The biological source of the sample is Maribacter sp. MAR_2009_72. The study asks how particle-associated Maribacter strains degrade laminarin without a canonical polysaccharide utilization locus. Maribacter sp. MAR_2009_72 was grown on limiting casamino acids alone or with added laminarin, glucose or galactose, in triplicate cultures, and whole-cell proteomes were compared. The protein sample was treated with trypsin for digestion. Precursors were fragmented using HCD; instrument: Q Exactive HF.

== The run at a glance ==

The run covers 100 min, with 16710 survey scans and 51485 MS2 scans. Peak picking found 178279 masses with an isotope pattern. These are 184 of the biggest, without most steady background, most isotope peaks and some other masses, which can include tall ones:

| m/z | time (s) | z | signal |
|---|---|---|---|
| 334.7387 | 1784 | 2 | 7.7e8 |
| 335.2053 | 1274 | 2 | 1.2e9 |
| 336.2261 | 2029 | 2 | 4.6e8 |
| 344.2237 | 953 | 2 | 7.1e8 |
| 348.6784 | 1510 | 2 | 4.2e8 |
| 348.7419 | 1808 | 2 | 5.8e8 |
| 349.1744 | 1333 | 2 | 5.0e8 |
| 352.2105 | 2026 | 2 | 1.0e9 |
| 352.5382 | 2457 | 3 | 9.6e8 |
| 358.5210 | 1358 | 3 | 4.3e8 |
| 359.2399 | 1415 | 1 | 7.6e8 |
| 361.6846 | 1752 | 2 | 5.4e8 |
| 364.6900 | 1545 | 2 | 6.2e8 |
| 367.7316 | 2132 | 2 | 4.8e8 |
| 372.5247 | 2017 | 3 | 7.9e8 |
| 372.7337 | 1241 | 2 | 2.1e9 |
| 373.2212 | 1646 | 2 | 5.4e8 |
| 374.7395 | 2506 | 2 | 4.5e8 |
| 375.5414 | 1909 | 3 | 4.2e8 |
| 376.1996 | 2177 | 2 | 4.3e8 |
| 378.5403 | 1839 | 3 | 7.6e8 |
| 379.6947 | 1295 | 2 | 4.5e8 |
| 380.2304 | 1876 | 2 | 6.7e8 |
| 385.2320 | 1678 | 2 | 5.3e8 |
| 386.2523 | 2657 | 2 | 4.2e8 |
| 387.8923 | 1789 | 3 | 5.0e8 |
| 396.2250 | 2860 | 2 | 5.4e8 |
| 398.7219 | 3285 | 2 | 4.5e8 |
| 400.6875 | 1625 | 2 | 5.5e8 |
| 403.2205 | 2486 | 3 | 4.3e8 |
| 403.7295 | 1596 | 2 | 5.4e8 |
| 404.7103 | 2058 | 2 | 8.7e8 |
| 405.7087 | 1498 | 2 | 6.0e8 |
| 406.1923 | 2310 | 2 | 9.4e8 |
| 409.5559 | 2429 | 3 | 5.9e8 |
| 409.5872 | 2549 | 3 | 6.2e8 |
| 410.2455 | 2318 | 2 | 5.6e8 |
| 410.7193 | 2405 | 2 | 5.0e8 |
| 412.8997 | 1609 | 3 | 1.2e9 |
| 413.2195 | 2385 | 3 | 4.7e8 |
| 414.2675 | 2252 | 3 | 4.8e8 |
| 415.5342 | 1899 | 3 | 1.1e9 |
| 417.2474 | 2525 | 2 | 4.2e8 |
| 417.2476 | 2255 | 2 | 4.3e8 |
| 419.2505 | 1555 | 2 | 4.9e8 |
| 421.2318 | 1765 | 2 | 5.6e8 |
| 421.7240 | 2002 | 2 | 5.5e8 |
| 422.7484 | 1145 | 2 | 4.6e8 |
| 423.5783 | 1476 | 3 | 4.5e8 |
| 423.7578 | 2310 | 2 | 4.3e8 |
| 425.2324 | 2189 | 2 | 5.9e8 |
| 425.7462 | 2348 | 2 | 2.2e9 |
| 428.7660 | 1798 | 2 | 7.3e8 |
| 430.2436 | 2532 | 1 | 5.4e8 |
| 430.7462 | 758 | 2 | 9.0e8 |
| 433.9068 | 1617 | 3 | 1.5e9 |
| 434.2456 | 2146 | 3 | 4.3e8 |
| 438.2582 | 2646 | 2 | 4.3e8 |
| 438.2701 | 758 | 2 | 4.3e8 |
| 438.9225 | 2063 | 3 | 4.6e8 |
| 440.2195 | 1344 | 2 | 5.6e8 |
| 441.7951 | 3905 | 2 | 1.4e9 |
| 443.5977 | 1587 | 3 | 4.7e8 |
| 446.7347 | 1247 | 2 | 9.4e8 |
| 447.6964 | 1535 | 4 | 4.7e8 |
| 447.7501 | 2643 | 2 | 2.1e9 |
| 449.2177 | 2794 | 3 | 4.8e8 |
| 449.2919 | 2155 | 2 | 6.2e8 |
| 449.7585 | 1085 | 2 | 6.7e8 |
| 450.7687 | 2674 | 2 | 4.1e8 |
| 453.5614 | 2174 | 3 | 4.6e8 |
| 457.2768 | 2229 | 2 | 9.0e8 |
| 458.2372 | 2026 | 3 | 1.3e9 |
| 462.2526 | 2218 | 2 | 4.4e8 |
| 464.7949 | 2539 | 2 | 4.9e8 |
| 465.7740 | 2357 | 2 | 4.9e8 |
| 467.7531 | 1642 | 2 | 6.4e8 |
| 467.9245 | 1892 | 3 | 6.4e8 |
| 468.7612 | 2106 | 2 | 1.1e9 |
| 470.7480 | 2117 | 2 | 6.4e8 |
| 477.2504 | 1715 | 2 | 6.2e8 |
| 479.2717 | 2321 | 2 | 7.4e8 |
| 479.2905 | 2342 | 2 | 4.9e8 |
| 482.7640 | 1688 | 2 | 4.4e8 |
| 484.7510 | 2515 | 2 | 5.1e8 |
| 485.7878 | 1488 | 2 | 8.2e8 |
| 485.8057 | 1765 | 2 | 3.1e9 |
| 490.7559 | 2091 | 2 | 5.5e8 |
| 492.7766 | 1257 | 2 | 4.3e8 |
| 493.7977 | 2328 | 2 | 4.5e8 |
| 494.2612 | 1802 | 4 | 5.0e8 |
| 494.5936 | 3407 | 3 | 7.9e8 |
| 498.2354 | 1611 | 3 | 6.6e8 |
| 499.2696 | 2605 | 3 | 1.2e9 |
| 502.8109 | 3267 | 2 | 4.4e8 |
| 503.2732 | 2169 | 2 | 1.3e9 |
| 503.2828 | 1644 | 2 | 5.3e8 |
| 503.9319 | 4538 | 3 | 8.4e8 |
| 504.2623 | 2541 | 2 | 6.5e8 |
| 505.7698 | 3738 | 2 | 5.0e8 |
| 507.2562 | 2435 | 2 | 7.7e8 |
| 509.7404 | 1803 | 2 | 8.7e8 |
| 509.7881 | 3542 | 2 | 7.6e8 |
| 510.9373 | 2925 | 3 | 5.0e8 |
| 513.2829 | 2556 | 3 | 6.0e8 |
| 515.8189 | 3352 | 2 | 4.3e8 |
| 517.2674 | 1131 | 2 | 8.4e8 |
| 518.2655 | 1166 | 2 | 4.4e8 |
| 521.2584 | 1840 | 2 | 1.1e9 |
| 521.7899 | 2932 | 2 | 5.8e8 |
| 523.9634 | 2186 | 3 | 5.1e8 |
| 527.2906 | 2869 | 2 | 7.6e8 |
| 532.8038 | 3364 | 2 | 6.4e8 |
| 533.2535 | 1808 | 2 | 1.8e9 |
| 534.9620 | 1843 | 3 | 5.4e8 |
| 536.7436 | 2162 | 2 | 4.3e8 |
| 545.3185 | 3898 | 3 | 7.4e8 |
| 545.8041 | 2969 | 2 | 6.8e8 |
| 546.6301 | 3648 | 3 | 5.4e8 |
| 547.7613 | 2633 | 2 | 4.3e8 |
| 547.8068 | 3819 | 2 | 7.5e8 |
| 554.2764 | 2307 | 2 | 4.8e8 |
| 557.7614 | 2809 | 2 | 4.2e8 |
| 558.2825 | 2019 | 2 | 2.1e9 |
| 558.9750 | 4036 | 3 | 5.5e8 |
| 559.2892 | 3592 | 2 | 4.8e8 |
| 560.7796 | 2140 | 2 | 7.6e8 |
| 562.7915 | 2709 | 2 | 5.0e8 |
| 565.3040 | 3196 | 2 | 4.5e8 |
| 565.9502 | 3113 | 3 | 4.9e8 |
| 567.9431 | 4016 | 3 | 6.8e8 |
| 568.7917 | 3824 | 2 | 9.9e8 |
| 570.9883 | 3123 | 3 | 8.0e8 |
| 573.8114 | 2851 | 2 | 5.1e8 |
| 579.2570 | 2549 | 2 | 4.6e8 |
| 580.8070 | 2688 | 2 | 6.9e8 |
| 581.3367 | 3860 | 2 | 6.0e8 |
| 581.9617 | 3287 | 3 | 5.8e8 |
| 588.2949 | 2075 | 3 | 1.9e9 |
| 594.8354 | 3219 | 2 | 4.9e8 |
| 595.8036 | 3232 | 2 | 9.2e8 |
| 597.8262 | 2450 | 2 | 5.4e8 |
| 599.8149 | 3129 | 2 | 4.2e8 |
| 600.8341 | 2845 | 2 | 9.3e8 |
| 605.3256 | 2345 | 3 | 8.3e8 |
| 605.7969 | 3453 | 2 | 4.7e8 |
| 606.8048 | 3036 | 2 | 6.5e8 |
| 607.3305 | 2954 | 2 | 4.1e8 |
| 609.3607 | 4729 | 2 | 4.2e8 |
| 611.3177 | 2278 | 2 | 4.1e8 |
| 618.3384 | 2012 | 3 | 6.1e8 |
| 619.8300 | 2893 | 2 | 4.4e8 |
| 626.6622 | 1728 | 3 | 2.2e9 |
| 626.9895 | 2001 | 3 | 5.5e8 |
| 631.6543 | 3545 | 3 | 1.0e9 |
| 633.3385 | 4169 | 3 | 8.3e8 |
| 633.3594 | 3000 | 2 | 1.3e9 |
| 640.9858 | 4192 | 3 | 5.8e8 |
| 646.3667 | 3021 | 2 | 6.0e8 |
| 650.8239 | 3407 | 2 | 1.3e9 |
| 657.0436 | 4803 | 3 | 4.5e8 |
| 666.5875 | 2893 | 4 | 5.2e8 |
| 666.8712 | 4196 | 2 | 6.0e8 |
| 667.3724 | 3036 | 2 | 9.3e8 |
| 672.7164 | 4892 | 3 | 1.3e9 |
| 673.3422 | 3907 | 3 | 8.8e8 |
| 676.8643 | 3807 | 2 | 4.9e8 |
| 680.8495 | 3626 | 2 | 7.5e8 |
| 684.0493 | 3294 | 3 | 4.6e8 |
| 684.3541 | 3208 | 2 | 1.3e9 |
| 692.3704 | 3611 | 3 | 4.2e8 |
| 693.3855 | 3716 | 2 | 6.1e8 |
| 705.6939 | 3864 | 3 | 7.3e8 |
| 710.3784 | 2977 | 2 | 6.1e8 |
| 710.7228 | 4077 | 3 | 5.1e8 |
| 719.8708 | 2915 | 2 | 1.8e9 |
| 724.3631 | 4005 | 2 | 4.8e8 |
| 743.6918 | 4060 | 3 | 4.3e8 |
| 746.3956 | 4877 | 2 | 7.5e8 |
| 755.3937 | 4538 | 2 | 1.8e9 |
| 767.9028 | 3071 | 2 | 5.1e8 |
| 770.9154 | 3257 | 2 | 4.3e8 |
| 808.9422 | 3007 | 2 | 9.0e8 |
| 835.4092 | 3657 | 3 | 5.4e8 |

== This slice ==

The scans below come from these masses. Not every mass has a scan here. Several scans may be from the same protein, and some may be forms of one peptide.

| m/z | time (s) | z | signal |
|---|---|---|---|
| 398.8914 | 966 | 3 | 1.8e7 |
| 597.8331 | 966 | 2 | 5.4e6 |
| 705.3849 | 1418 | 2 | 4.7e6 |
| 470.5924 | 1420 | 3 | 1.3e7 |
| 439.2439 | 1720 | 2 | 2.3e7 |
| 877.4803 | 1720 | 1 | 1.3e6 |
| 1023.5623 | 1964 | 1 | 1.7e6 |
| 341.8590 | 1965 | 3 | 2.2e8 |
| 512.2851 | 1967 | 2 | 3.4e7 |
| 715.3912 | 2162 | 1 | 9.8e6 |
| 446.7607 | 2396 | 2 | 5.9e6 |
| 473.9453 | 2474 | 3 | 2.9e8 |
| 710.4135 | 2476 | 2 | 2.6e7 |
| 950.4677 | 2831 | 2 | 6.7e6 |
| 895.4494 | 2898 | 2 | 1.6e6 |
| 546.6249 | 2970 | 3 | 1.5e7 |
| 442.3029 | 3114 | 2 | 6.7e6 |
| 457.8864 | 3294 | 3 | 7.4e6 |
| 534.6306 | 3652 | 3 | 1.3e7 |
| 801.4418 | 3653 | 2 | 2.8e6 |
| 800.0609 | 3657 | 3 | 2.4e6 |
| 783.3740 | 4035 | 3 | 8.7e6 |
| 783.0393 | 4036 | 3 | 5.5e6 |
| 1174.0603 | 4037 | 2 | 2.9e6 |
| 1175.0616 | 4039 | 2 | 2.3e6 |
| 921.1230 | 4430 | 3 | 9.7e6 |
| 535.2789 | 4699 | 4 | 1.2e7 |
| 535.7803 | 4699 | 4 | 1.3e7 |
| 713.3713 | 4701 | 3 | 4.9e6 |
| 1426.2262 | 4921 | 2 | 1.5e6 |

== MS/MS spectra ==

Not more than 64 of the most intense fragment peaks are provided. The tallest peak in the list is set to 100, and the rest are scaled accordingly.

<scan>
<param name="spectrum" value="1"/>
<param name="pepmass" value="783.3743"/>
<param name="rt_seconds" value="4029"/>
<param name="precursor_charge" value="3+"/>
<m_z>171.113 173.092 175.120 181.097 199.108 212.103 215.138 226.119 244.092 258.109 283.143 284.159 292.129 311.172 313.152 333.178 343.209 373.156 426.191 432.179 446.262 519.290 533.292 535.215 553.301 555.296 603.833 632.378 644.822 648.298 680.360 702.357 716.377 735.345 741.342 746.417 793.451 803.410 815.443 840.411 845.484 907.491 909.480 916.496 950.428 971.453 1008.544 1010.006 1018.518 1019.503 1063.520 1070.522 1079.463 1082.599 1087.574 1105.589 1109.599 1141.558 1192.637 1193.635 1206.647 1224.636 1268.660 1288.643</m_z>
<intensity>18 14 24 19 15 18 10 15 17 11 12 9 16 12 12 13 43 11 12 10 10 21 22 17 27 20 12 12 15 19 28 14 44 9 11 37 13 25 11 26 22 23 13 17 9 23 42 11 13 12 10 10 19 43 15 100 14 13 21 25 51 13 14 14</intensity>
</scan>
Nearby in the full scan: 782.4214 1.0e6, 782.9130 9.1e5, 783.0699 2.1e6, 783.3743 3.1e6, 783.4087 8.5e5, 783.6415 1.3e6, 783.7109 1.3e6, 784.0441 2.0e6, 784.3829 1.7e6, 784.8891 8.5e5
Plausible peptides:
#1 YQDQISSQEYPTNLFSLGEK at M+1: confident
What each peak is: {"1105.589": "y10", "1008.544": "y9", "680.360": "y6", "553.301": "y10²⁺", "907.491": "y8", "533.292": "y5", "648.298": "b5", "1079.463": "b9", "535.215": "b4", "292.129": "b2", "1087.574": "y10-H2O", "1268.660": "y11", "333.178": "y3", "793.451": "y7", "313.152": "internal-PTN", "1019.503": "y18-H2O²⁺", "446.262": "y4", "735.345": "b6", "950.428": "b8"}

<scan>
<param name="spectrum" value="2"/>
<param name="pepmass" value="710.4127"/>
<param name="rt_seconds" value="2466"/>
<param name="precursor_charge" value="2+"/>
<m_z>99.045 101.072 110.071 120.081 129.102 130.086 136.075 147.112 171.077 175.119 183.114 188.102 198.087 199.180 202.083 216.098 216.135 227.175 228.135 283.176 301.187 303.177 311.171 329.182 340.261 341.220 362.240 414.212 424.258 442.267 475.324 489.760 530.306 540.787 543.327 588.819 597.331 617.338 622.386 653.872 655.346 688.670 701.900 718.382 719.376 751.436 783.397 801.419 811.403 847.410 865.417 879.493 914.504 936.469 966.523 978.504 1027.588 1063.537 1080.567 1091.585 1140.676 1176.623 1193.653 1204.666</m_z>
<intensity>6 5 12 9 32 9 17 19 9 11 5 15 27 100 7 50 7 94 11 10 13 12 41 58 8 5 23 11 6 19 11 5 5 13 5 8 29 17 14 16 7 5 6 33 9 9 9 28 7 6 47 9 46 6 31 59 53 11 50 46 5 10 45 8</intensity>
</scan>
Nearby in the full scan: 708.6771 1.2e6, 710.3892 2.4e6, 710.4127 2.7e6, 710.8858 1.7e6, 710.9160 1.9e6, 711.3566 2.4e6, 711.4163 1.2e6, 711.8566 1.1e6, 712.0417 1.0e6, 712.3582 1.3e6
Plausible peptides:
#1 ILLNSQEFISKK: confident
What each peak is: {"199.180": "a2", "227.175": "b2", "1080.567": "y9", "1193.653": "y10", "129.102": "y1-H2O", "966.523": "y8", "597.331": "y10²⁺", "362.240": "y3", "147.112": "y1", "653.872": "y11²⁺", "622.386": "y5", "540.787": "y9²⁺", "1063.537": "y9-NH3", "475.324": "y4", "1176.623": "y10-NH3", "130.086": "y1-NH3", "751.436": "y6", "120.081": "immonium F", "879.493": "y7", "588.819": "y10-NH3²⁺", "340.261": "b3", "701.900": "parent-NH3²⁺", "341.220": "internal-LLN", "101.072": "immonium Q"}

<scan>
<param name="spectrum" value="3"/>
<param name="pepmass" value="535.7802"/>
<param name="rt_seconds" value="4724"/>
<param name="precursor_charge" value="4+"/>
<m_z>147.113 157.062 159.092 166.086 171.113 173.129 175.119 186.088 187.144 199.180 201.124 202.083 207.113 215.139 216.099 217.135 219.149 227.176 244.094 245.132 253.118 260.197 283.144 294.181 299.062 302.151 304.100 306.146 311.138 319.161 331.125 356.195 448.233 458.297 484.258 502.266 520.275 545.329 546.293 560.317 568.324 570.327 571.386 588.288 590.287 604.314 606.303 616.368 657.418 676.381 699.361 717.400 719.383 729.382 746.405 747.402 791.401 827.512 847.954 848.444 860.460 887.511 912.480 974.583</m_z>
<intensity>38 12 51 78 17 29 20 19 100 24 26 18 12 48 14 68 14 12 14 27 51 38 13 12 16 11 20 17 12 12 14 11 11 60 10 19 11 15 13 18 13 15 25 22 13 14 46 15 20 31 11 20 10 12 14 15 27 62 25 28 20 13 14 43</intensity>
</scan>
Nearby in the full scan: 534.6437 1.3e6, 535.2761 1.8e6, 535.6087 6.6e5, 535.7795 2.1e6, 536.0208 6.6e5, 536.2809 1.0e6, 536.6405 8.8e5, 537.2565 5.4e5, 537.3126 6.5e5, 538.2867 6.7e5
Plausible peptides:
#1 LSNEIDDLRDHIFYFIK at M+2: confident
What each peak is: {"147.113": "y1", "260.197": "y2", "676.381": "y10²⁺", "173.129": "a2", "791.401": "y12²⁺", "201.124": "b2", "847.954": "y13²⁺", "717.400": "y5", "570.327": "y4", "912.480": "y14²⁺"}

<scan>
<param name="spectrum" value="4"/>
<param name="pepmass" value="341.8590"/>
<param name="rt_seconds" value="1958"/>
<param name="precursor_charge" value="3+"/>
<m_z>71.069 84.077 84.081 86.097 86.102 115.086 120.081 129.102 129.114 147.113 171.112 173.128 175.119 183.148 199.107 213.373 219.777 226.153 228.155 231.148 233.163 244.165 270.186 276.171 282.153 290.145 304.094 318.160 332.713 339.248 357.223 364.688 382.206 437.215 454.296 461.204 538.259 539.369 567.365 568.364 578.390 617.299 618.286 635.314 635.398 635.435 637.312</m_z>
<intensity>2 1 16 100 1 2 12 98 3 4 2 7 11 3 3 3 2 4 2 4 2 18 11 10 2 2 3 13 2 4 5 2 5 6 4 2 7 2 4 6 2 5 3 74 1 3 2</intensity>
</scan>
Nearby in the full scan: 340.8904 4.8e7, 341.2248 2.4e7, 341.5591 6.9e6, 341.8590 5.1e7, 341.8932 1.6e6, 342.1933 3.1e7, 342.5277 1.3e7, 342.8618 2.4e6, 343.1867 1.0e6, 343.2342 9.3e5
Plausible peptides:
#1 IFKPTFDR: confident
What each peak is: {"86.097": "immonium L/I", "635.314": "y5", "84.081": "immonium K-NH3", "318.160": "y5²⁺", "120.081": "immonium F", "175.119": "y1", "276.171": "internal-FK", "538.259": "y4", "437.215": "y3", "617.299": "y5-H2O", "382.206": "y6²⁺", "226.153": "internal-KP", "129.114": "immonium R", "199.107": "internal-PT", "618.286": "y5-NH3", "171.112": "internal-PT-CO", "461.204": "internal-PTFD", "290.145": "y2", "233.163": "a2"}

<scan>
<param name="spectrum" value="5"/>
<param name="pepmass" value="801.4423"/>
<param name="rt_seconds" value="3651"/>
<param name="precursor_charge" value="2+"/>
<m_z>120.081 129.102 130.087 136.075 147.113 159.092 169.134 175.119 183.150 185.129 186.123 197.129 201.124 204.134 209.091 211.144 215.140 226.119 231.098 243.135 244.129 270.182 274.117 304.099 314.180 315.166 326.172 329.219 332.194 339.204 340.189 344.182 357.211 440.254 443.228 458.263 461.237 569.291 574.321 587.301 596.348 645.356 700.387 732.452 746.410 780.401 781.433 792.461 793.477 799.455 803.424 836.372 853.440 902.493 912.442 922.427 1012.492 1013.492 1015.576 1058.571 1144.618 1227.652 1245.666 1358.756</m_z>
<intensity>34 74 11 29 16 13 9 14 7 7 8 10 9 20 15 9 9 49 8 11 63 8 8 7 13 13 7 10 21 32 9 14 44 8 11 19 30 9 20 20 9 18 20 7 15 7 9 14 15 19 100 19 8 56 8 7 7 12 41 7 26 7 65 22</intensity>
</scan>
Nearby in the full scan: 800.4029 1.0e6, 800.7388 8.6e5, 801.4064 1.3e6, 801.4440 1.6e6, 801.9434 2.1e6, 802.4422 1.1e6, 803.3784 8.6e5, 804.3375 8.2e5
Plausible peptides:
#1 DKITELVGTAIEQGK: confident
What each peak is: {"803.424": "y8", "129.102": "y1-H2O", "1245.666": "y12", "244.129": "b2", "902.493": "y9", "226.119": "b2-H2O", "357.211": "b3", "1015.576": "y10", "339.204": "b3-H2O", "461.237": "y4", "1144.618": "y11", "1358.756": "y13", "332.194": "y3", "204.134": "y2", "587.301": "b5", "574.321": "y5", "700.387": "b6", "799.455": "b7", "458.263": "b4", "645.356": "y6", "147.113": "y1", "746.410": "y7", "344.182": "internal-ITE", "314.180": "y3-H2O", "315.166": "y3-NH3", "130.087": "y1-NH3", "243.135": "internal-EL", "443.228": "y4-H2O", "197.129": "internal-IT-H2O", "329.219": "a3", "215.140": "internal-IT", "569.291": "b5-H2O", "340.189": "b3-NH3", "231.098": "internal-TE", "440.254": "b4-H2O", "270.182": "internal-LVG", "186.123": "y2-H2O", "326.172": "internal-ITE-H2O", "1227.652": "y12-H2O", "185.129": "internal-AI"}

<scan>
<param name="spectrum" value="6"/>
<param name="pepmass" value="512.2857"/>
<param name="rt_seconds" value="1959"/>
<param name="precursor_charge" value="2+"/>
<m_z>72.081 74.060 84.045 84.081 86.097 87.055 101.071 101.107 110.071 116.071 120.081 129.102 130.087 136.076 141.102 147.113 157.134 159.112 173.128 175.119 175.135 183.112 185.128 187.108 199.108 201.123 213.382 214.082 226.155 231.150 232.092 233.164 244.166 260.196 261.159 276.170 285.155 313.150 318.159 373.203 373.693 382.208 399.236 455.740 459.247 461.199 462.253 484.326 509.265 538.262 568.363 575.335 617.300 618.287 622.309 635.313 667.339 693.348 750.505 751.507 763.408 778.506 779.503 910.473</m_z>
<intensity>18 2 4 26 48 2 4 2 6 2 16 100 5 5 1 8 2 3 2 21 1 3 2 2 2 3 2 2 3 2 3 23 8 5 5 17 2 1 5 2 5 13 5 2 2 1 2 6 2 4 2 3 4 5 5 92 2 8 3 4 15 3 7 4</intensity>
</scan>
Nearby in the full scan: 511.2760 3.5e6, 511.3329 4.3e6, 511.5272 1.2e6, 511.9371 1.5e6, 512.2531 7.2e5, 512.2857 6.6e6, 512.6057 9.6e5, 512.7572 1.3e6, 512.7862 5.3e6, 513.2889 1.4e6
The same neutral mass as scan 4, at another charge and at about the same time. Shared peaks include scan 4's y1, y4, y5, y5²⁺ and y6²⁺.
Plausible peptides:
#1 IFKPTFDR: probable
What each peak is: {"635.313": "y5", "86.097": "immonium L/I", "84.081": "immonium K-NH3", "233.164": "a2", "175.119": "y1", "276.170": "internal-FK", "120.081": "immonium F", "763.408": "y6", "382.208": "y6²⁺", "373.693": "y6-NH3²⁺", "261.159": "b2", "618.287": "y5-NH3", "318.159": "y5²⁺", "617.300": "y5-H2O", "538.262": "y4", "910.473": "y7", "226.155": "internal-KP", "74.060": "immonium T", "455.740": "y7²⁺", "101.107": "immonium K", "199.108": "internal-PT", "373.203": "y6-H2O²⁺", "461.199": "internal-PTFD"}

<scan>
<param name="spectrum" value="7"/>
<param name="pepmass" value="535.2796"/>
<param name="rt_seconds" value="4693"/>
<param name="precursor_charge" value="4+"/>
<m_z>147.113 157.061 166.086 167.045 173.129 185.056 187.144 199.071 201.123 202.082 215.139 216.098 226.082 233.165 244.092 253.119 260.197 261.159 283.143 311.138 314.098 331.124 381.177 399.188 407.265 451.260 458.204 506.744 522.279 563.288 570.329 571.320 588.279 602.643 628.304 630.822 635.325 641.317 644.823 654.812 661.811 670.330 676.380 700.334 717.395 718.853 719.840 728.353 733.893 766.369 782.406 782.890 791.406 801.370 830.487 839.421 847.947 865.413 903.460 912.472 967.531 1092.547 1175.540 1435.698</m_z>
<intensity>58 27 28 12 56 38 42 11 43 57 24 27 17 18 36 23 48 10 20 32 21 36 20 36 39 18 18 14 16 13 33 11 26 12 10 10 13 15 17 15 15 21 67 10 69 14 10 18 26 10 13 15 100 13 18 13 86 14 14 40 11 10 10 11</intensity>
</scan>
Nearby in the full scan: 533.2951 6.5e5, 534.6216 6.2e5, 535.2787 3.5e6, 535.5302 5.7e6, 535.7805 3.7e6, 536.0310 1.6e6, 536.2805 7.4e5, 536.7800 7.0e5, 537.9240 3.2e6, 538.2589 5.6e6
Plausible peptides:
#1 LSNEIDDLRDHIFYFIK: confident
What each peak is: {"791.406": "y12²⁺", "847.947": "y13²⁺", "717.395": "y5", "676.380": "y10²⁺", "147.113": "y1", "202.082": "internal-SN", "173.129": "a2", "260.197": "y2", "201.123": "b2", "912.472": "y14²⁺", "407.265": "y3", "331.124": "internal-SNE", "244.092": "internal-NE", "570.329": "y4", "311.138": "internal-FY", "216.098": "internal-NE-CO", "733.893": "y11²⁺", "283.143": "internal-FY-CO", "233.165": "internal-IF-CO", "458.204": "internal-FYF", "451.260": "y10³⁺", "830.487": "y6", "226.082": "internal-NE-H2O", "522.279": "internal-LRDH", "654.812": "b11²⁺", "782.890": "y12-NH3²⁺", "903.460": "y14-H2O²⁺", "782.406": "y12-H2O²⁺", "967.531": "y7", "261.159": "internal-IF"}

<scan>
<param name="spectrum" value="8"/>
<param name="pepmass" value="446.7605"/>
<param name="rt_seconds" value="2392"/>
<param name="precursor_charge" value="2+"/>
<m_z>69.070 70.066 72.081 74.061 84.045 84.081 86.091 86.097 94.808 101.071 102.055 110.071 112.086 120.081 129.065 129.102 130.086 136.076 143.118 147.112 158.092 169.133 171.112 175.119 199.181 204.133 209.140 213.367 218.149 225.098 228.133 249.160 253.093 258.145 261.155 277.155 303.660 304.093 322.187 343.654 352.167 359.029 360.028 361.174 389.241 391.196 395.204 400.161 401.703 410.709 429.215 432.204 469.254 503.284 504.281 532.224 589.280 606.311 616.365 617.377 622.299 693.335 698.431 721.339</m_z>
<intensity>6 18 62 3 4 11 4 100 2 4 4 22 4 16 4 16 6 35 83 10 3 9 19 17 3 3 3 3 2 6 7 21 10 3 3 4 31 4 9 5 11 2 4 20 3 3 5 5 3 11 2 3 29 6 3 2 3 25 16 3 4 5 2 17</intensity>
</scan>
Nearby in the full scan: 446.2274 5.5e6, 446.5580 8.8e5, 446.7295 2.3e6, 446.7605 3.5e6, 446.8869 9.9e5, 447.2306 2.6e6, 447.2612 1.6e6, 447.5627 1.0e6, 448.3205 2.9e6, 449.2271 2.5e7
Plausible peptides:
#1 IYINLEK: probable
What each peak is: {"86.097": "immonium L/I", "136.076": "immonium Y", "249.160": "a2", "129.102": "y1-H2O", "616.365": "y5", "84.081": "immonium K-NH3", "147.112": "y1", "130.086": "y1-NH3", "503.284": "y4", "84.045": "immonium E-H2O", "102.055": "immonium E", "277.155": "b2", "617.377": "b5", "258.145": "y2-H2O", "389.241": "y3", "391.196": "internal-YIN", "504.281": "b4"}

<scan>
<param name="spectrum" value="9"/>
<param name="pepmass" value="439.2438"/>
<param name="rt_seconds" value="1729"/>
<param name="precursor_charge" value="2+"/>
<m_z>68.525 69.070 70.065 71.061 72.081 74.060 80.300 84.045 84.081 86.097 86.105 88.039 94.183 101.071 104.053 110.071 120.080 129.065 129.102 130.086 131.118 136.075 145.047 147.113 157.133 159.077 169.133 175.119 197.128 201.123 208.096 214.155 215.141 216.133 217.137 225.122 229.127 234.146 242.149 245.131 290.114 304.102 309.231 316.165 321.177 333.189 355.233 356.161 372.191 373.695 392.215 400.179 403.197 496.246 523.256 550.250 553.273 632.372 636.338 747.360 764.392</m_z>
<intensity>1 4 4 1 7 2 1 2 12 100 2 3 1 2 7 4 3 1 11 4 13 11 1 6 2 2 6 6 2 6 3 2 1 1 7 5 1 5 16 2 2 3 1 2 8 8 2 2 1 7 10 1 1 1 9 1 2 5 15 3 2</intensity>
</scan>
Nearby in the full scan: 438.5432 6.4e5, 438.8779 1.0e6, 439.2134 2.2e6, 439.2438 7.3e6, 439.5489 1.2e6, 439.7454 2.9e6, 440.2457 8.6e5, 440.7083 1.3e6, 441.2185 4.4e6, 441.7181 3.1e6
Plausible peptides:
#1 IQLMASSK: confident
Protein: N-acetylmuramoyl-L-alanine amidase (SAMN05192545_1974, A0ABY0UIQ5, Maribacter dokdonensis)
What each peak is: {"86.097": "immonium L/I", "242.149": "b2", "636.338": "y6", "84.081": "immonium K-NH3", "129.102": "y1-H2O", "392.215": "y4", "523.256": "y5", "321.177": "y3", "217.137": "internal-LM-CO", "373.695": "y7-H2O²⁺", "104.053": "immonium M", "147.113": "y1", "234.146": "y2", "225.122": "b2-NH3", "130.086": "y1-NH3", "747.360": "y7-NH3", "245.131": "internal-LM", "101.071": "immonium Q", "159.077": "internal-AS", "355.233": "b3", "764.392": "y7", "214.155": "a2", "84.045": "immonium Q-NH3", "216.133": "y2-H2O"}

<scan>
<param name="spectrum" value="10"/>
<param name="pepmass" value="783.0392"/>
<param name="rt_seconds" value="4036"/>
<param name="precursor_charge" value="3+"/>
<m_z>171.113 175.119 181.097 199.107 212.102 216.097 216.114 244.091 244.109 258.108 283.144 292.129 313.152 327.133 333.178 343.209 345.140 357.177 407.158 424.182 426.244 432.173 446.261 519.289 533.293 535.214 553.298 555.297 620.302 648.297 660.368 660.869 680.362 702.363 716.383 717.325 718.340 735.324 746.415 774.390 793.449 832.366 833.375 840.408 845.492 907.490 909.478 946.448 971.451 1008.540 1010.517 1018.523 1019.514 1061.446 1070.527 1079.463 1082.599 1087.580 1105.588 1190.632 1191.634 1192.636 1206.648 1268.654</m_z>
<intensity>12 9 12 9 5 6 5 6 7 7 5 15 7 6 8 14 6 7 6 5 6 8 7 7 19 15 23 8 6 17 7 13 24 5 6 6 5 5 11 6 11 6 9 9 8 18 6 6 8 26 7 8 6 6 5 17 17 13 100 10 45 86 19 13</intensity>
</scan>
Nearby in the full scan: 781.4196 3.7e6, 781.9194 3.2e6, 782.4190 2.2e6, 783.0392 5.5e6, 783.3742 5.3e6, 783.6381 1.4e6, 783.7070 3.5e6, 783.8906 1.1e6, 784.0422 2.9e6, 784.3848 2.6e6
Plausible peptides:
#1 YQDQISSQEYPTNLFSLGEK: confident
What each peak is: {"1105.588": "y10", "1008.540": "y9", "680.362": "y6", "553.298": "y10²⁺", "533.293": "y5", "907.490": "y8", "648.297": "b5", "1079.463": "b9", "535.214": "b4", "292.129": "b2", "1087.580": "y10-H2O", "1268.654": "y11", "181.097": "internal-PT-H2O", "171.113": "internal-LG", "793.449": "y7", "199.107": "internal-PT", "432.173": "internal-SSQE", "333.178": "y3", "258.108": "internal-QE", "446.261": "y4", "313.152": "internal-PTN", "357.177": "internal-DQI", "244.091": "internal-QD", "407.158": "b3", "620.302": "a5", "216.097": "internal-SQ", "717.325": "b6-H2O", "1061.446": "b9-H2O", "345.140": "internal-SQE", "735.324": "b6"}
Likely interfering peptide: LPDTNAEVMVAPTYVNLSSAVR, 3+, precursor 783.07. Ions: y1 175.119, y5 519.289, y7 746.415, b8 840.408, b9 971.451, y11 1206.648

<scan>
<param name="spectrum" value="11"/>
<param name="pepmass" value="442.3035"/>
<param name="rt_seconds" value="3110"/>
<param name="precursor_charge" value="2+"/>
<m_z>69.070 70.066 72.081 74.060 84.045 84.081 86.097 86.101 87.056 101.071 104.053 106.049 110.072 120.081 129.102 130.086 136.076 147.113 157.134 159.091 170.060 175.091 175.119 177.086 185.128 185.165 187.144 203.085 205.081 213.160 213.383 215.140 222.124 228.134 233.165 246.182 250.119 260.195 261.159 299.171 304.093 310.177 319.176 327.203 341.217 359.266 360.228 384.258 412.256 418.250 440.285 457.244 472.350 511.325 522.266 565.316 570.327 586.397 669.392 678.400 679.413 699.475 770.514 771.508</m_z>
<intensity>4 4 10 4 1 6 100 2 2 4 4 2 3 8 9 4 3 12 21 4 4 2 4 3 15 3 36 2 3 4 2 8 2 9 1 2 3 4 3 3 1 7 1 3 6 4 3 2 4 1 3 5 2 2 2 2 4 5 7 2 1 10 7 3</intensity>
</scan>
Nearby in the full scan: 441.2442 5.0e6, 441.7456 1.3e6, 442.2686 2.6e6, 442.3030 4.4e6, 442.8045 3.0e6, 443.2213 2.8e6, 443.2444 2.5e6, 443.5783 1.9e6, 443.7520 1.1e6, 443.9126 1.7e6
Plausible peptides:
#1 IALNIVLK: confident
Protein: N-acetylmuramoyl-L-alanine amidase (SAMN05192545_1974, A0ABY0UIQ5, Maribacter dokdonensis)
What each peak is: {"86.097": "immonium L/I", "157.134": "a2", "185.128": "b2", "147.113": "y1", "72.081": "immonium V", "699.475": "y6", "129.102": "y1-H2O", "228.134": "internal-LN", "770.514": "y7", "84.081": "immonium K-NH3", "341.217": "internal-LNI", "586.397": "y5", "260.195": "y2", "359.266": "y3", "130.086": "y1-NH3", "412.256": "b4", "213.160": "internal-IV", "440.285": "internal-LNIV", "185.165": "internal-IV-CO", "299.171": "internal-ALN", "327.203": "internal-NIV", "384.258": "a4", "472.350": "y4", "87.056": "immonium N"}

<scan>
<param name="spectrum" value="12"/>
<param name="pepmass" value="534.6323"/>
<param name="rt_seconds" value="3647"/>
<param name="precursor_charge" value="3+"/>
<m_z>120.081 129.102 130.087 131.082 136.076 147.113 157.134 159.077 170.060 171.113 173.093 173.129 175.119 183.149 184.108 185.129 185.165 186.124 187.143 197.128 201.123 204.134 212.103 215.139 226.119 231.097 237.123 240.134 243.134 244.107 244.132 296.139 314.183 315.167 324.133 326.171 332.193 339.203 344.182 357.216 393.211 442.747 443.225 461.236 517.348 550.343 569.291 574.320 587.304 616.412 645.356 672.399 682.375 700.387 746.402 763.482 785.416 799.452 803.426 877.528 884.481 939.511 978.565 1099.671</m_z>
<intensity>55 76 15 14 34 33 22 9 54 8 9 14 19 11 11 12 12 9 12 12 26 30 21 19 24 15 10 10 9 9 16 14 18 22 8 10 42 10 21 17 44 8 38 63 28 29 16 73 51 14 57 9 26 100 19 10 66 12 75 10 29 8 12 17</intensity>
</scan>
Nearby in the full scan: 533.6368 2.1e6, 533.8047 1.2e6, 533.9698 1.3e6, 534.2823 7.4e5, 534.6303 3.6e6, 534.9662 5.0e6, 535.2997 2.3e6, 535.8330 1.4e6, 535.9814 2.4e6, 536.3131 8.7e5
Same neutral mass as scan 5, at another charge and at about the same time. Shared peaks include that scan's y1, y2, y3, y4, y5, y6, y7 and y8.
Plausible peptides:
#1 DKITELVGTAIEQGK: confident
What each peak is: {"700.387": "b6", "129.102": "y1-H2O", "803.426": "y8", "574.320": "y5", "785.416": "y8-H2O", "461.236": "y4", "645.356": "y6", "587.304": "b5", "393.211": "y8-H2O²⁺", "332.193": "y3", "443.225": "y4-H2O", "147.113": "y1", "204.134": "y2", "884.481": "y9-H2O", "682.375": "b6-H2O", "226.119": "b2-H2O", "157.134": "internal-AI-CO", "315.167": "y3-NH3", "344.182": "internal-ITE", "746.402": "y7", "215.139": "internal-IT", "314.183": "y3-H2O", "357.216": "b3", "569.291": "b5-H2O", "244.132": "b2", "130.087": "y1-NH3", "231.097": "internal-TE", "131.082": "internal-GT-CO", "187.143": "internal-IT-CO", "185.129": "internal-AI", "197.128": "internal-IT-H2O", "799.452": "b7", "339.203": "b3-H2O", "326.171": "internal-ITE-H2O", "243.134": "internal-EL", "186.124": "y2-H2O", "159.077": "internal-GT", "173.093": "internal-TA", "939.511": "b9-H2O", "442.747": "y9-H2O²⁺"}

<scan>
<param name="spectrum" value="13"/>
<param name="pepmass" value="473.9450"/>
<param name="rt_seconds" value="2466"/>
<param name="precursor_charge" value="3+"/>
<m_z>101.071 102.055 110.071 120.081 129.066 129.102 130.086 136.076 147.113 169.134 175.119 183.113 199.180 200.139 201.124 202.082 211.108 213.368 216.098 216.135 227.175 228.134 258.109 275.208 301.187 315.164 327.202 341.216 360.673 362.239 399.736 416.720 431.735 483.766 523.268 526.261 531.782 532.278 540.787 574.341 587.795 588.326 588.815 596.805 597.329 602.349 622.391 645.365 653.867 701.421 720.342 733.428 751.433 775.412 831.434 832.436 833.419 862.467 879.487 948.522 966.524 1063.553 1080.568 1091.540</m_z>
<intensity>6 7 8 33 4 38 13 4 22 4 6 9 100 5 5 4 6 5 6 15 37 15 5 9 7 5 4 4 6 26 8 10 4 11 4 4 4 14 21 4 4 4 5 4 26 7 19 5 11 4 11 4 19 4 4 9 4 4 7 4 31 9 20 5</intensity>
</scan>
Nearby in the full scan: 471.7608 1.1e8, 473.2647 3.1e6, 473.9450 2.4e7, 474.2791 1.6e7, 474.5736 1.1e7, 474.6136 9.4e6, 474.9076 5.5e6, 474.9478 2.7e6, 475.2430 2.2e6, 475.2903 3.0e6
The same neutral mass as scan 2, in a different charge state and at about the same time. The peaks in common include scan 2's y5, y6, y7, y8, y9, y9²⁺, y10²⁺ and y11²⁺.
Plausible peptides:
#1 ILLNSQEFISKK: confident
What each peak is: {"199.180": "a2", "129.102": "y1-H2O", "227.175": "b2", "120.081": "immonium F", "966.524": "y8", "597.329": "y10²⁺", "362.239": "y3", "147.113": "y1", "540.787": "y9²⁺", "1080.568": "y9", "622.391": "y5", "751.433": "y6", "228.134": "internal-LN", "216.135": "internal-SK", "532.278": "y9-NH3²⁺", "130.086": "y1-NH3", "483.766": "y8²⁺", "653.867": "y11²⁺", "275.208": "y2", "183.113": "internal-IS-H2O", "879.487": "y7", "102.055": "immonium E", "101.071": "immonium Q", "216.098": "internal-SQ", "201.124": "internal-IS", "588.815": "y10-NH3²⁺", "315.164": "internal-LNS", "200.139": "internal-LN-CO", "258.109": "internal-QE", "862.467": "y7-NH3", "531.782": "y9-H2O²⁺", "431.735": "y7-NH3²⁺", "341.216": "internal-LLN", "588.326": "y10-H2O²⁺", "948.522": "y8-H2O", "202.082": "internal-NS", "733.428": "y6-H2O"}

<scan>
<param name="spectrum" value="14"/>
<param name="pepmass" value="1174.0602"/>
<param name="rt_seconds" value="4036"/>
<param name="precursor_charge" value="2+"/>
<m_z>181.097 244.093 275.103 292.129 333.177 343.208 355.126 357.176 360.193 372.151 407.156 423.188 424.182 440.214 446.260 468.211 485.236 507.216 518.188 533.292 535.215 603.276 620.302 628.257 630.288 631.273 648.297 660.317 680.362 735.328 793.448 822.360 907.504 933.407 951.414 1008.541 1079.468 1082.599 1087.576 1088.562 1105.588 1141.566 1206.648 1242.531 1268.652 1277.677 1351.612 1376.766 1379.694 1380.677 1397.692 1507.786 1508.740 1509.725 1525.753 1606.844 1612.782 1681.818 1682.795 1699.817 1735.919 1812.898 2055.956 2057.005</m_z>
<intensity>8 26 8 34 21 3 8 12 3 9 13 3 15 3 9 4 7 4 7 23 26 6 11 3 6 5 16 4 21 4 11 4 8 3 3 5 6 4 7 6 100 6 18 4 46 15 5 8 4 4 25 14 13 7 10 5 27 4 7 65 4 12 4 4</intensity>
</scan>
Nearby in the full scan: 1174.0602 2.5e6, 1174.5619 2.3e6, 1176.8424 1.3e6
Same neutral mass as scan 10, at another charge and at about the same time. Shared peaks include that scan's y3, y4, y5, y6, y7, y9, y10 and y11.
Plausible peptides:
#1 YQDQISSQEYPTNLFSLGEK: confident
What each peak is: {"1105.588": "y10", "1699.817": "y15", "1268.652": "y11", "292.129": "b2", "1612.782": "y14", "244.093": "internal-QD", "535.215": "b4", "1397.692": "y12", "533.292": "y5", "680.362": "y6", "333.177": "y3", "648.297": "b5", "1508.740": "y13-NH3", "407.156": "b3", "1812.898": "y16", "357.176": "internal-DQI", "620.302": "a5", "793.448": "y7", "1525.753": "y13", "446.260": "y4", "372.151": "internal-QDQ", "275.103": "b2-NH3", "1682.795": "y15-NH3", "485.236": "internal-QDQI", "518.188": "b4-NH3", "1087.576": "y10-H2O", "1079.468": "b9", "630.288": "b5-H2O", "1088.562": "y10-NH3", "631.273": "b5-NH3", "1008.541": "y9", "1379.694": "y12-H2O", "735.328": "b6", "1380.677": "y12-NH3", "507.216": "a4", "1681.818": "y15-H2O", "1242.531": "b10", "822.360": "b7"}

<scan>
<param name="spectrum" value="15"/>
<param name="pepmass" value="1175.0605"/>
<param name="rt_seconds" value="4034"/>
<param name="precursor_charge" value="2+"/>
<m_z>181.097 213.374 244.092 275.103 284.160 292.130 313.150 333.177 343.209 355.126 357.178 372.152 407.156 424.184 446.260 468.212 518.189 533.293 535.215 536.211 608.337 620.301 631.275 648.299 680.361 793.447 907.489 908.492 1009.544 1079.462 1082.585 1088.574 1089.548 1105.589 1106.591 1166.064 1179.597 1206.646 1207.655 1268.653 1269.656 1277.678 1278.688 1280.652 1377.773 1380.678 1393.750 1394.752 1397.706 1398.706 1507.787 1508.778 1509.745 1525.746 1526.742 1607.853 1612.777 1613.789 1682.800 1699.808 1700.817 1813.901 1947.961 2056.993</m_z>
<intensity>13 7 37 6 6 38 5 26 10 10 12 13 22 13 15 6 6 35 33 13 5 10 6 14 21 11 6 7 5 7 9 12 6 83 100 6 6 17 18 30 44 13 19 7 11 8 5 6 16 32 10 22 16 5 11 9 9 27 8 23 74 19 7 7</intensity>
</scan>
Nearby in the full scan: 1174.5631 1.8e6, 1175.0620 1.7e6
Plausible peptides:
#1 YQDQISSQEYPTNLFSLGEK at M+2: probable
What each peak is: {"1106.591": "y10 13C", "1105.589": "y10", "1700.817": "y15 13C", "1269.656": "y11 13C", "292.130": "b2", "533.293": "y5", "535.215": "b4", "1398.706": "y12 13C", "1268.653": "y11", "1613.789": "y14 13C", "333.177": "y3", "1699.808": "y15", "407.156": "b3", "680.361": "y6", "1397.706": "y12", "446.260": "y4", "648.299": "b5", "372.152": "internal-QDQ", "357.178": "internal-DQI", "1526.742": "y13 13C", "793.447": "y7", "620.301": "a5", "1612.777": "y14", "1682.800": "y15-NH3", "1380.678": "y12-NH3", "1079.462": "b9", "908.492": "y8 13C", "907.489": "y8", "275.103": "b2-NH3", "631.275": "b5-NH3", "518.189": "b4-NH3", "313.150": "internal-PTN", "1525.746": "y13"}

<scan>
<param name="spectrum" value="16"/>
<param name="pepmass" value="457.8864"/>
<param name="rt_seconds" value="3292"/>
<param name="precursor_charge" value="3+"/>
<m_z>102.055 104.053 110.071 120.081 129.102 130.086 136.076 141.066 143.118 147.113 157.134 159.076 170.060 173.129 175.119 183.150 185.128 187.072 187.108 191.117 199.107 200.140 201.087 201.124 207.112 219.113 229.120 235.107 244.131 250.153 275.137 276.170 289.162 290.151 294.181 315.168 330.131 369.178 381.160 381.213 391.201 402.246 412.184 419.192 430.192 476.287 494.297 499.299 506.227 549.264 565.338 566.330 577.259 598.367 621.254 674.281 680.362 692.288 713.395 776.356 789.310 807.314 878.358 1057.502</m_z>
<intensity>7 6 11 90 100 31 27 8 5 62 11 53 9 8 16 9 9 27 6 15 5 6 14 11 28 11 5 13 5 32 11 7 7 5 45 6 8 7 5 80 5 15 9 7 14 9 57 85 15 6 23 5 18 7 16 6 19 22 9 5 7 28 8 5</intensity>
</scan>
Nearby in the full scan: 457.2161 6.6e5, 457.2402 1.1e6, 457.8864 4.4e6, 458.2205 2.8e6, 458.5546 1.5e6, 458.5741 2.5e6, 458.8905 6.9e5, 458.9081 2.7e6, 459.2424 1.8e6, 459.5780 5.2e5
Plausible peptides:
#1 DAKDFDDALSFK: confident
What each peak is: {"129.102": "y1-H2O", "120.081": "immonium F", "381.213": "y3", "147.113": "y1", "494.297": "y4", "159.076": "a2", "294.181": "y2", "130.086": "y1-NH3", "207.112": "internal-SF-CO", "807.314": "b7", "187.072": "b2", "565.338": "y5", "692.288": "b6", "680.362": "y6", "577.259": "b5", "506.227": "internal-KDFD", "430.192": "b4", "235.107": "internal-SF", "157.134": "internal-AL-CO", "201.124": "internal-LS", "476.287": "y4-H2O", "185.128": "internal-AL", "412.184": "b4-H2O", "878.358": "b8", "173.129": "internal-LS-CO", "276.170": "y2-H2O", "789.310": "b7-H2O", "200.140": "internal-AK", "315.168": "b3", "674.281": "b6-H2O", "549.264": "a5", "391.201": "internal-KDF", "244.131": "internal-KD"}
Likely interfering peptide: AFAEEIDVPLNR, 3+, precursor 458.57. Ions: y1 175.119, b2 219.113, y2 289.162, b3 290.151, y3 402.246, b4 419.192, y4 499.299, y5 598.367, y6 713.395

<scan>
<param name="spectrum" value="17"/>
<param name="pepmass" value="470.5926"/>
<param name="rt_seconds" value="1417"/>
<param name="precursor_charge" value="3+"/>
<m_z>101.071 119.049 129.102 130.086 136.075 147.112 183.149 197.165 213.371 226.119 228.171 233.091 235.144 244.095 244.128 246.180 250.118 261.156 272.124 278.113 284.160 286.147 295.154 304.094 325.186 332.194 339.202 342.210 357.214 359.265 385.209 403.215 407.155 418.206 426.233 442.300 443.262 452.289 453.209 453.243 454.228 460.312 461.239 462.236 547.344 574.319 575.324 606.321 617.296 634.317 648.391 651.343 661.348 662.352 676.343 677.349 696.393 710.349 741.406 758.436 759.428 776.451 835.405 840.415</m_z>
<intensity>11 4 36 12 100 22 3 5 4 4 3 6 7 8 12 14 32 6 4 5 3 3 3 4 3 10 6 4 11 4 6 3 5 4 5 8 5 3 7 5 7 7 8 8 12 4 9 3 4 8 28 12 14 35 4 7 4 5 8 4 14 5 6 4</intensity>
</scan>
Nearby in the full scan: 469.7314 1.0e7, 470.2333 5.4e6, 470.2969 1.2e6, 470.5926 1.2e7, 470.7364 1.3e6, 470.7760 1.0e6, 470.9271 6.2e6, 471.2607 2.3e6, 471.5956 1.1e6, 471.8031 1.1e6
Plausible peptides:
#1 KVNEYQTSTLVK: confident
What each peak is: {"136.075": "immonium Y", "129.102": "y1-H2O", "648.391": "y6", "147.112": "y1", "759.428": "y7-NH3", "246.180": "y2", "130.086": "y1-NH3", "547.344": "y5", "101.071": "immonium Q", "442.300": "y4-H2O", "634.317": "b5", "460.312": "y4", "454.228": "b4-NH3", "453.243": "b4-H2O", "776.451": "y7", "407.155": "internal-NEY", "359.265": "y3", "617.296": "b5-NH3", "342.210": "b3", "758.436": "y7-H2O", "606.321": "a5", "228.171": "b2", "325.186": "b3-NH3", "403.215": "internal-TSTL"}
Likely interfering peptide: NYSIEAGGK, 2+, precursor 469.73. Ions: y3 261.156, b2 278.113, y4 332.194, y6 574.319, y7 661.348

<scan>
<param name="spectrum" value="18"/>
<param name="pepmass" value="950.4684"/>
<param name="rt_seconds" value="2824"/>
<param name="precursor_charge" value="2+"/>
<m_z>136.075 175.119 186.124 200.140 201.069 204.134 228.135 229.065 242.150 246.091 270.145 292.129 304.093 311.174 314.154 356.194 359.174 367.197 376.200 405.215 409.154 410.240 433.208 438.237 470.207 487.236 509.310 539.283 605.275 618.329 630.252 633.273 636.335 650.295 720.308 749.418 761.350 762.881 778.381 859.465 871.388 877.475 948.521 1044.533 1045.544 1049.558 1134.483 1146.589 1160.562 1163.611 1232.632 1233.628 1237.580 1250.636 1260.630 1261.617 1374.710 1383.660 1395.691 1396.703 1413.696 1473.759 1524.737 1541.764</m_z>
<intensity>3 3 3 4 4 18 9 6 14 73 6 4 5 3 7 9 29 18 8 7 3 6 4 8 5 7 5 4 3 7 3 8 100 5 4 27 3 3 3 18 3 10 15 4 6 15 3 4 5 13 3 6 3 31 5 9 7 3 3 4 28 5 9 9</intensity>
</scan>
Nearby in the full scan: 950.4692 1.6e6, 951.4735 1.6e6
Plausible peptides:
#1 MNIQYSNTAQLPTAYGK: confident
What each peak is: {"636.335": "y6", "246.091": "b2", "1250.636": "y12", "359.174": "b3", "1413.696": "y13", "749.418": "y7", "204.134": "y2", "367.197": "y3", "859.465": "y8-H2O", "948.521": "y9", "1049.558": "y10", "242.150": "internal-IQ", "1163.611": "y11", "877.475": "y8", "1541.764": "y14", "356.194": "internal-NIQ", "1524.737": "y14-NH3", "228.135": "internal-NI", "438.237": "y4", "633.273": "b5-NH3", "487.236": "b4", "405.215": "internal-IQY", "618.329": "y6-H2O", "229.065": "b2-NH3", "1233.628": "y12-NH3", "270.145": "internal-PTA", "410.240": "internal-AQLP", "650.295": "b5", "470.207": "b4-NH3", "539.283": "y5", "292.129": "internal-QY", "433.208": "internal-PTAY", "1396.703": "y13-H2O 13C", "1146.589": "y11-NH3", "200.140": "internal-NI-CO", "720.308": "b6-NH3", "1395.691": "y13-H2O", "1232.632": "y12-H2O", "186.124": "y2-H2O", "136.075": "immonium Y", "762.881": "y14-NH3²⁺", "1134.483": "b10-NH3"}

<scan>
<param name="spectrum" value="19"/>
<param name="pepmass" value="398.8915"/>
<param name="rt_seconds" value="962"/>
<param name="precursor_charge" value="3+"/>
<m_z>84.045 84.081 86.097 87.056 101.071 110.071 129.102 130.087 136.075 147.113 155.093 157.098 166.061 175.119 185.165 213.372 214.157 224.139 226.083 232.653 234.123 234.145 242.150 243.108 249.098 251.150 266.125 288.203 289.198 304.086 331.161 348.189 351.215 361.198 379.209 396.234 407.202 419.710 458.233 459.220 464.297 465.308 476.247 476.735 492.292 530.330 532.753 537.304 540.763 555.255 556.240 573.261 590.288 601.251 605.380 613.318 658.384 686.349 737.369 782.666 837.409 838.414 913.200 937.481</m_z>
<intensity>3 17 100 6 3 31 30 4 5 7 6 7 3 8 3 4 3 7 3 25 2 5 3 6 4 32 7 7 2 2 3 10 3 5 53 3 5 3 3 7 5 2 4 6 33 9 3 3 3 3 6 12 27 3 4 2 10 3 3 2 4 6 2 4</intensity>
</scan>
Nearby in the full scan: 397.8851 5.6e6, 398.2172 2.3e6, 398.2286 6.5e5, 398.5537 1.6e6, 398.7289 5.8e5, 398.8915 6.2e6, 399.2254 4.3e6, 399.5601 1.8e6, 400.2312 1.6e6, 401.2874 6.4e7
Plausible peptides:
#1 IHQILNQNSK: confident
What each peak is: {"86.097": "immonium L/I", "379.209": "b3", "492.292": "b4", "251.150": "b2", "110.071": "immonium H", "129.102": "y1-H2O", "590.288": "y5", "84.081": "immonium K-NH3", "573.261": "y5-NH3", "348.189": "y3", "147.113": "y1", "266.125": "internal-HQ", "459.220": "y4-NH3", "243.108": "internal-NQ", "87.056": "immonium N", "234.145": "y2", "361.198": "b3-H2O", "464.297": "a4", "130.087": "y1-NH3", "476.247": "y4", "605.380": "b5", "351.215": "a3", "242.150": "internal-QI", "458.233": "y4-H2O", "686.349": "y6-NH3", "101.071": "immonium Q", "214.157": "internal-QI-CO", "331.161": "y3-NH3", "84.045": "immonium Q-NH3"}

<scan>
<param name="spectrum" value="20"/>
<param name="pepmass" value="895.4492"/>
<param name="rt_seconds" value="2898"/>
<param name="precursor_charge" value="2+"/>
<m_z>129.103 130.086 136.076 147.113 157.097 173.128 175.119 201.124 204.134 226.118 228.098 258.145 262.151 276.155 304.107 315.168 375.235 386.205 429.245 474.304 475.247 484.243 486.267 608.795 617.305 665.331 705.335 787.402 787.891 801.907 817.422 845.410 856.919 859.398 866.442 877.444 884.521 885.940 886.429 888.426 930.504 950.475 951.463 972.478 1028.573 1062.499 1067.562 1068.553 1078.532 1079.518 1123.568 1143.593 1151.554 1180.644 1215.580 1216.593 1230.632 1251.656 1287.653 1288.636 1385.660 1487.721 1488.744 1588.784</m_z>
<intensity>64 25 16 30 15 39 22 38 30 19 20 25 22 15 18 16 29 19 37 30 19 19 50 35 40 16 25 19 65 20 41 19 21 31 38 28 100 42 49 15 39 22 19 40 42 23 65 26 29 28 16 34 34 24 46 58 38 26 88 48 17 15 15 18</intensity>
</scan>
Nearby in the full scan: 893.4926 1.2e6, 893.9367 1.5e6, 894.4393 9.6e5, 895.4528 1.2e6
Plausible peptides:
#1 STGYEALHITVMGPQGK at M+1: confident
What each peak is: {"1067.562": "y10", "129.103": "y1-H2O", "486.267": "y5", "886.429": "parent-NH3²⁺", "885.940": "parent-H2O²⁺", "817.422": "y8", "617.305": "y6", "972.478": "b9", "930.504": "y9", "429.245": "y4", "859.398": "b8", "204.134": "y2", "147.113": "y1", "130.086": "y1-NH3", "1180.644": "y11", "228.098": "b3-H2O", "136.076": "immonium Y", "315.168": "y3-NH3"}

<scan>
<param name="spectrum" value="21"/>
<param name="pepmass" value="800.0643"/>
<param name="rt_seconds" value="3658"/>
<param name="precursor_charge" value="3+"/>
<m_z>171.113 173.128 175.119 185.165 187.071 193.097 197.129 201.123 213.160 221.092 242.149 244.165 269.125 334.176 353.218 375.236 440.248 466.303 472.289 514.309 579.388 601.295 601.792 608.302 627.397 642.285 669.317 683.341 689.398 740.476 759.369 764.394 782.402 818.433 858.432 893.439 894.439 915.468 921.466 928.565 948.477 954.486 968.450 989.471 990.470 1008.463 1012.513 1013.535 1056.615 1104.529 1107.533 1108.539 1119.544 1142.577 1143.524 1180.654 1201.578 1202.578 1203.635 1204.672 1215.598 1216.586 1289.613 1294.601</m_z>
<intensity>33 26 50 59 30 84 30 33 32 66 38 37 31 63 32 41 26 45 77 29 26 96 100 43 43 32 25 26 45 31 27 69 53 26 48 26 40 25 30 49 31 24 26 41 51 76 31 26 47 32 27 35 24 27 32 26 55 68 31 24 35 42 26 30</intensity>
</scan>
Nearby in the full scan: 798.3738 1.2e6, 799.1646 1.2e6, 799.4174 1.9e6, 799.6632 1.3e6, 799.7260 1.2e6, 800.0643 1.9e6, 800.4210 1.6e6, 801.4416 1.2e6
Plausible peptides:
#1 KSSNDNLVMLGEVDEYEPLSR at M+3: probable
What each peak is: {"472.289": "y4", "1008.463": "y8", "764.394": "y6", "990.470": "b9 13C", "175.119": "y1", "858.432": "b8", "375.236": "y3", "989.471": "b9", "894.439": "y7 13C", "1108.539": "y9 13C", "1107.533": "y9", "759.369": "b7", "893.439": "y7"}

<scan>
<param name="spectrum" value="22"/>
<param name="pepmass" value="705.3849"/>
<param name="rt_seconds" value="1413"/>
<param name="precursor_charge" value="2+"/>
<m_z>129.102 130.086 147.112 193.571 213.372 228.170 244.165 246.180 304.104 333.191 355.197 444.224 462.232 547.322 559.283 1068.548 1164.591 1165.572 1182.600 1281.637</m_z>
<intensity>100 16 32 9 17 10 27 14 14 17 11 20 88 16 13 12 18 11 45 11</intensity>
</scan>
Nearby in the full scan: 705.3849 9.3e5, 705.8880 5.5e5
Same neutral mass as scan 17, in a different charge state and at about the same time. Recurring here: that scan's b2, y1 and y2.
Plausible peptides:
#1 KVNEYQTSTLVK: probable
What each peak is: {"129.102": "y1-H2O", "1182.600": "y10", "147.112": "y1", "1164.591": "b10", "130.086": "y1-NH3", "246.180": "y2", "1068.548": "y9", "1165.572": "y10-NH3", "228.170": "b2"}

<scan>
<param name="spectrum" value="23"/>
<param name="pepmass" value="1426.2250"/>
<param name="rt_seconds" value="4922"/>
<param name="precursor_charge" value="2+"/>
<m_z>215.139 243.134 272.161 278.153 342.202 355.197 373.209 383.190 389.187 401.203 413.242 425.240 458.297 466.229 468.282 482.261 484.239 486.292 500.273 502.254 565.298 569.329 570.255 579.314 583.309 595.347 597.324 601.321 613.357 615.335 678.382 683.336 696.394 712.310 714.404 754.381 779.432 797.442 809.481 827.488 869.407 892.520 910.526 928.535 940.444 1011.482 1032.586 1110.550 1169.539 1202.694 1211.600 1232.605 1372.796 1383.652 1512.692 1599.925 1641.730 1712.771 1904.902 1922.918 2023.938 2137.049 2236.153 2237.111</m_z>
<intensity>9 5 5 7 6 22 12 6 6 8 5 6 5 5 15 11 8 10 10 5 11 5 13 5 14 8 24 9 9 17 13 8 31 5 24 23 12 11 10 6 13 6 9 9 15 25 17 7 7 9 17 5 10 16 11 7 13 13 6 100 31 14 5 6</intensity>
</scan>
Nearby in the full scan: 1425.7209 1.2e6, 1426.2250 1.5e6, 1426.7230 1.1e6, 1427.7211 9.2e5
Plausible peptides: no peptide assigned

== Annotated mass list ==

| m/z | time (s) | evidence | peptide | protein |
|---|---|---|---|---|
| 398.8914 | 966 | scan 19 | IHQILNQNSK | - |
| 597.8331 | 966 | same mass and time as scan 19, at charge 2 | IHQILNQNSK | - |
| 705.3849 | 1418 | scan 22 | KVNEYQTSTLVK | - |
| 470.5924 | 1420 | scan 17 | KVNEYQTSTLVK | - |
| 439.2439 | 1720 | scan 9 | IQLMASSK | N-acetylmuramoyl-L-alanine amidase (A0ABY0UIQ5) |
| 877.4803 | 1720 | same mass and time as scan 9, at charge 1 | IQLMASSK | N-acetylmuramoyl-L-alanine amidase (A0ABY0UIQ5) |
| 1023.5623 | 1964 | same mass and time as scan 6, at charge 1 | IFKPTFDR | - |
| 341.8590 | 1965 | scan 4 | IFKPTFDR | - |
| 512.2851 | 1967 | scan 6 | IFKPTFDR | - |
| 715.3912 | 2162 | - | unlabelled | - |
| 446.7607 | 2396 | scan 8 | IYINLEK | - |
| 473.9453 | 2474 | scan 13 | ILLNSQEFISKK | - |
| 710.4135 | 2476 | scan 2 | ILLNSQEFISKK | - |
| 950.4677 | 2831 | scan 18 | MNIQYSNTAQLPTAYGK | - |
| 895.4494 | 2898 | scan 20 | STGYEALHITVMGPQGK at M+1 | - |
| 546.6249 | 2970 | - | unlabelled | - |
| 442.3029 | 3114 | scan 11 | IALNIVLK | N-acetylmuramoyl-L-alanine amidase (A0ABY0UIQ5) |
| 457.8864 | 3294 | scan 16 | DAKDFDDALSFK | - |
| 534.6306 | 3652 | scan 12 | DKITELVGTAIEQGK | - |
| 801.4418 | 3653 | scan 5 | DKITELVGTAIEQGK | - |
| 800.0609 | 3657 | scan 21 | KSSNDNLVMLGEVDEYEPLSR at M+3 | - |
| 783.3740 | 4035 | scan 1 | YQDQISSQEYPTNLFSLGEK at M+1 | - |
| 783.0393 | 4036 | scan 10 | YQDQISSQEYPTNLFSLGEK | - |
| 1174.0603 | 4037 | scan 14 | YQDQISSQEYPTNLFSLGEK | - |
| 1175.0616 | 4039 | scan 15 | YQDQISSQEYPTNLFSLGEK at M+2 | - |
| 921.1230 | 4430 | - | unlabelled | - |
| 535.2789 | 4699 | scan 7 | LSNEIDDLRDHIFYFIK | - |
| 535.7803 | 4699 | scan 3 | LSNEIDDLRDHIFYFIK at M+2 | - |
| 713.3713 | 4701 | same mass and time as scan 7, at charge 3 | LSNEIDDLRDHIFYFIK | - |
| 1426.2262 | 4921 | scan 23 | unlabelled | - |

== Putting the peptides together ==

- Scans 9 and 11: 2 peptides of N-acetylmuramoyl-L-alanine amidase (SAMN05192545_1974, A0ABY0UIQ5, Maribacter dokdonensis). These scans cover residues 59-66 and 358-365 of its 442 residues.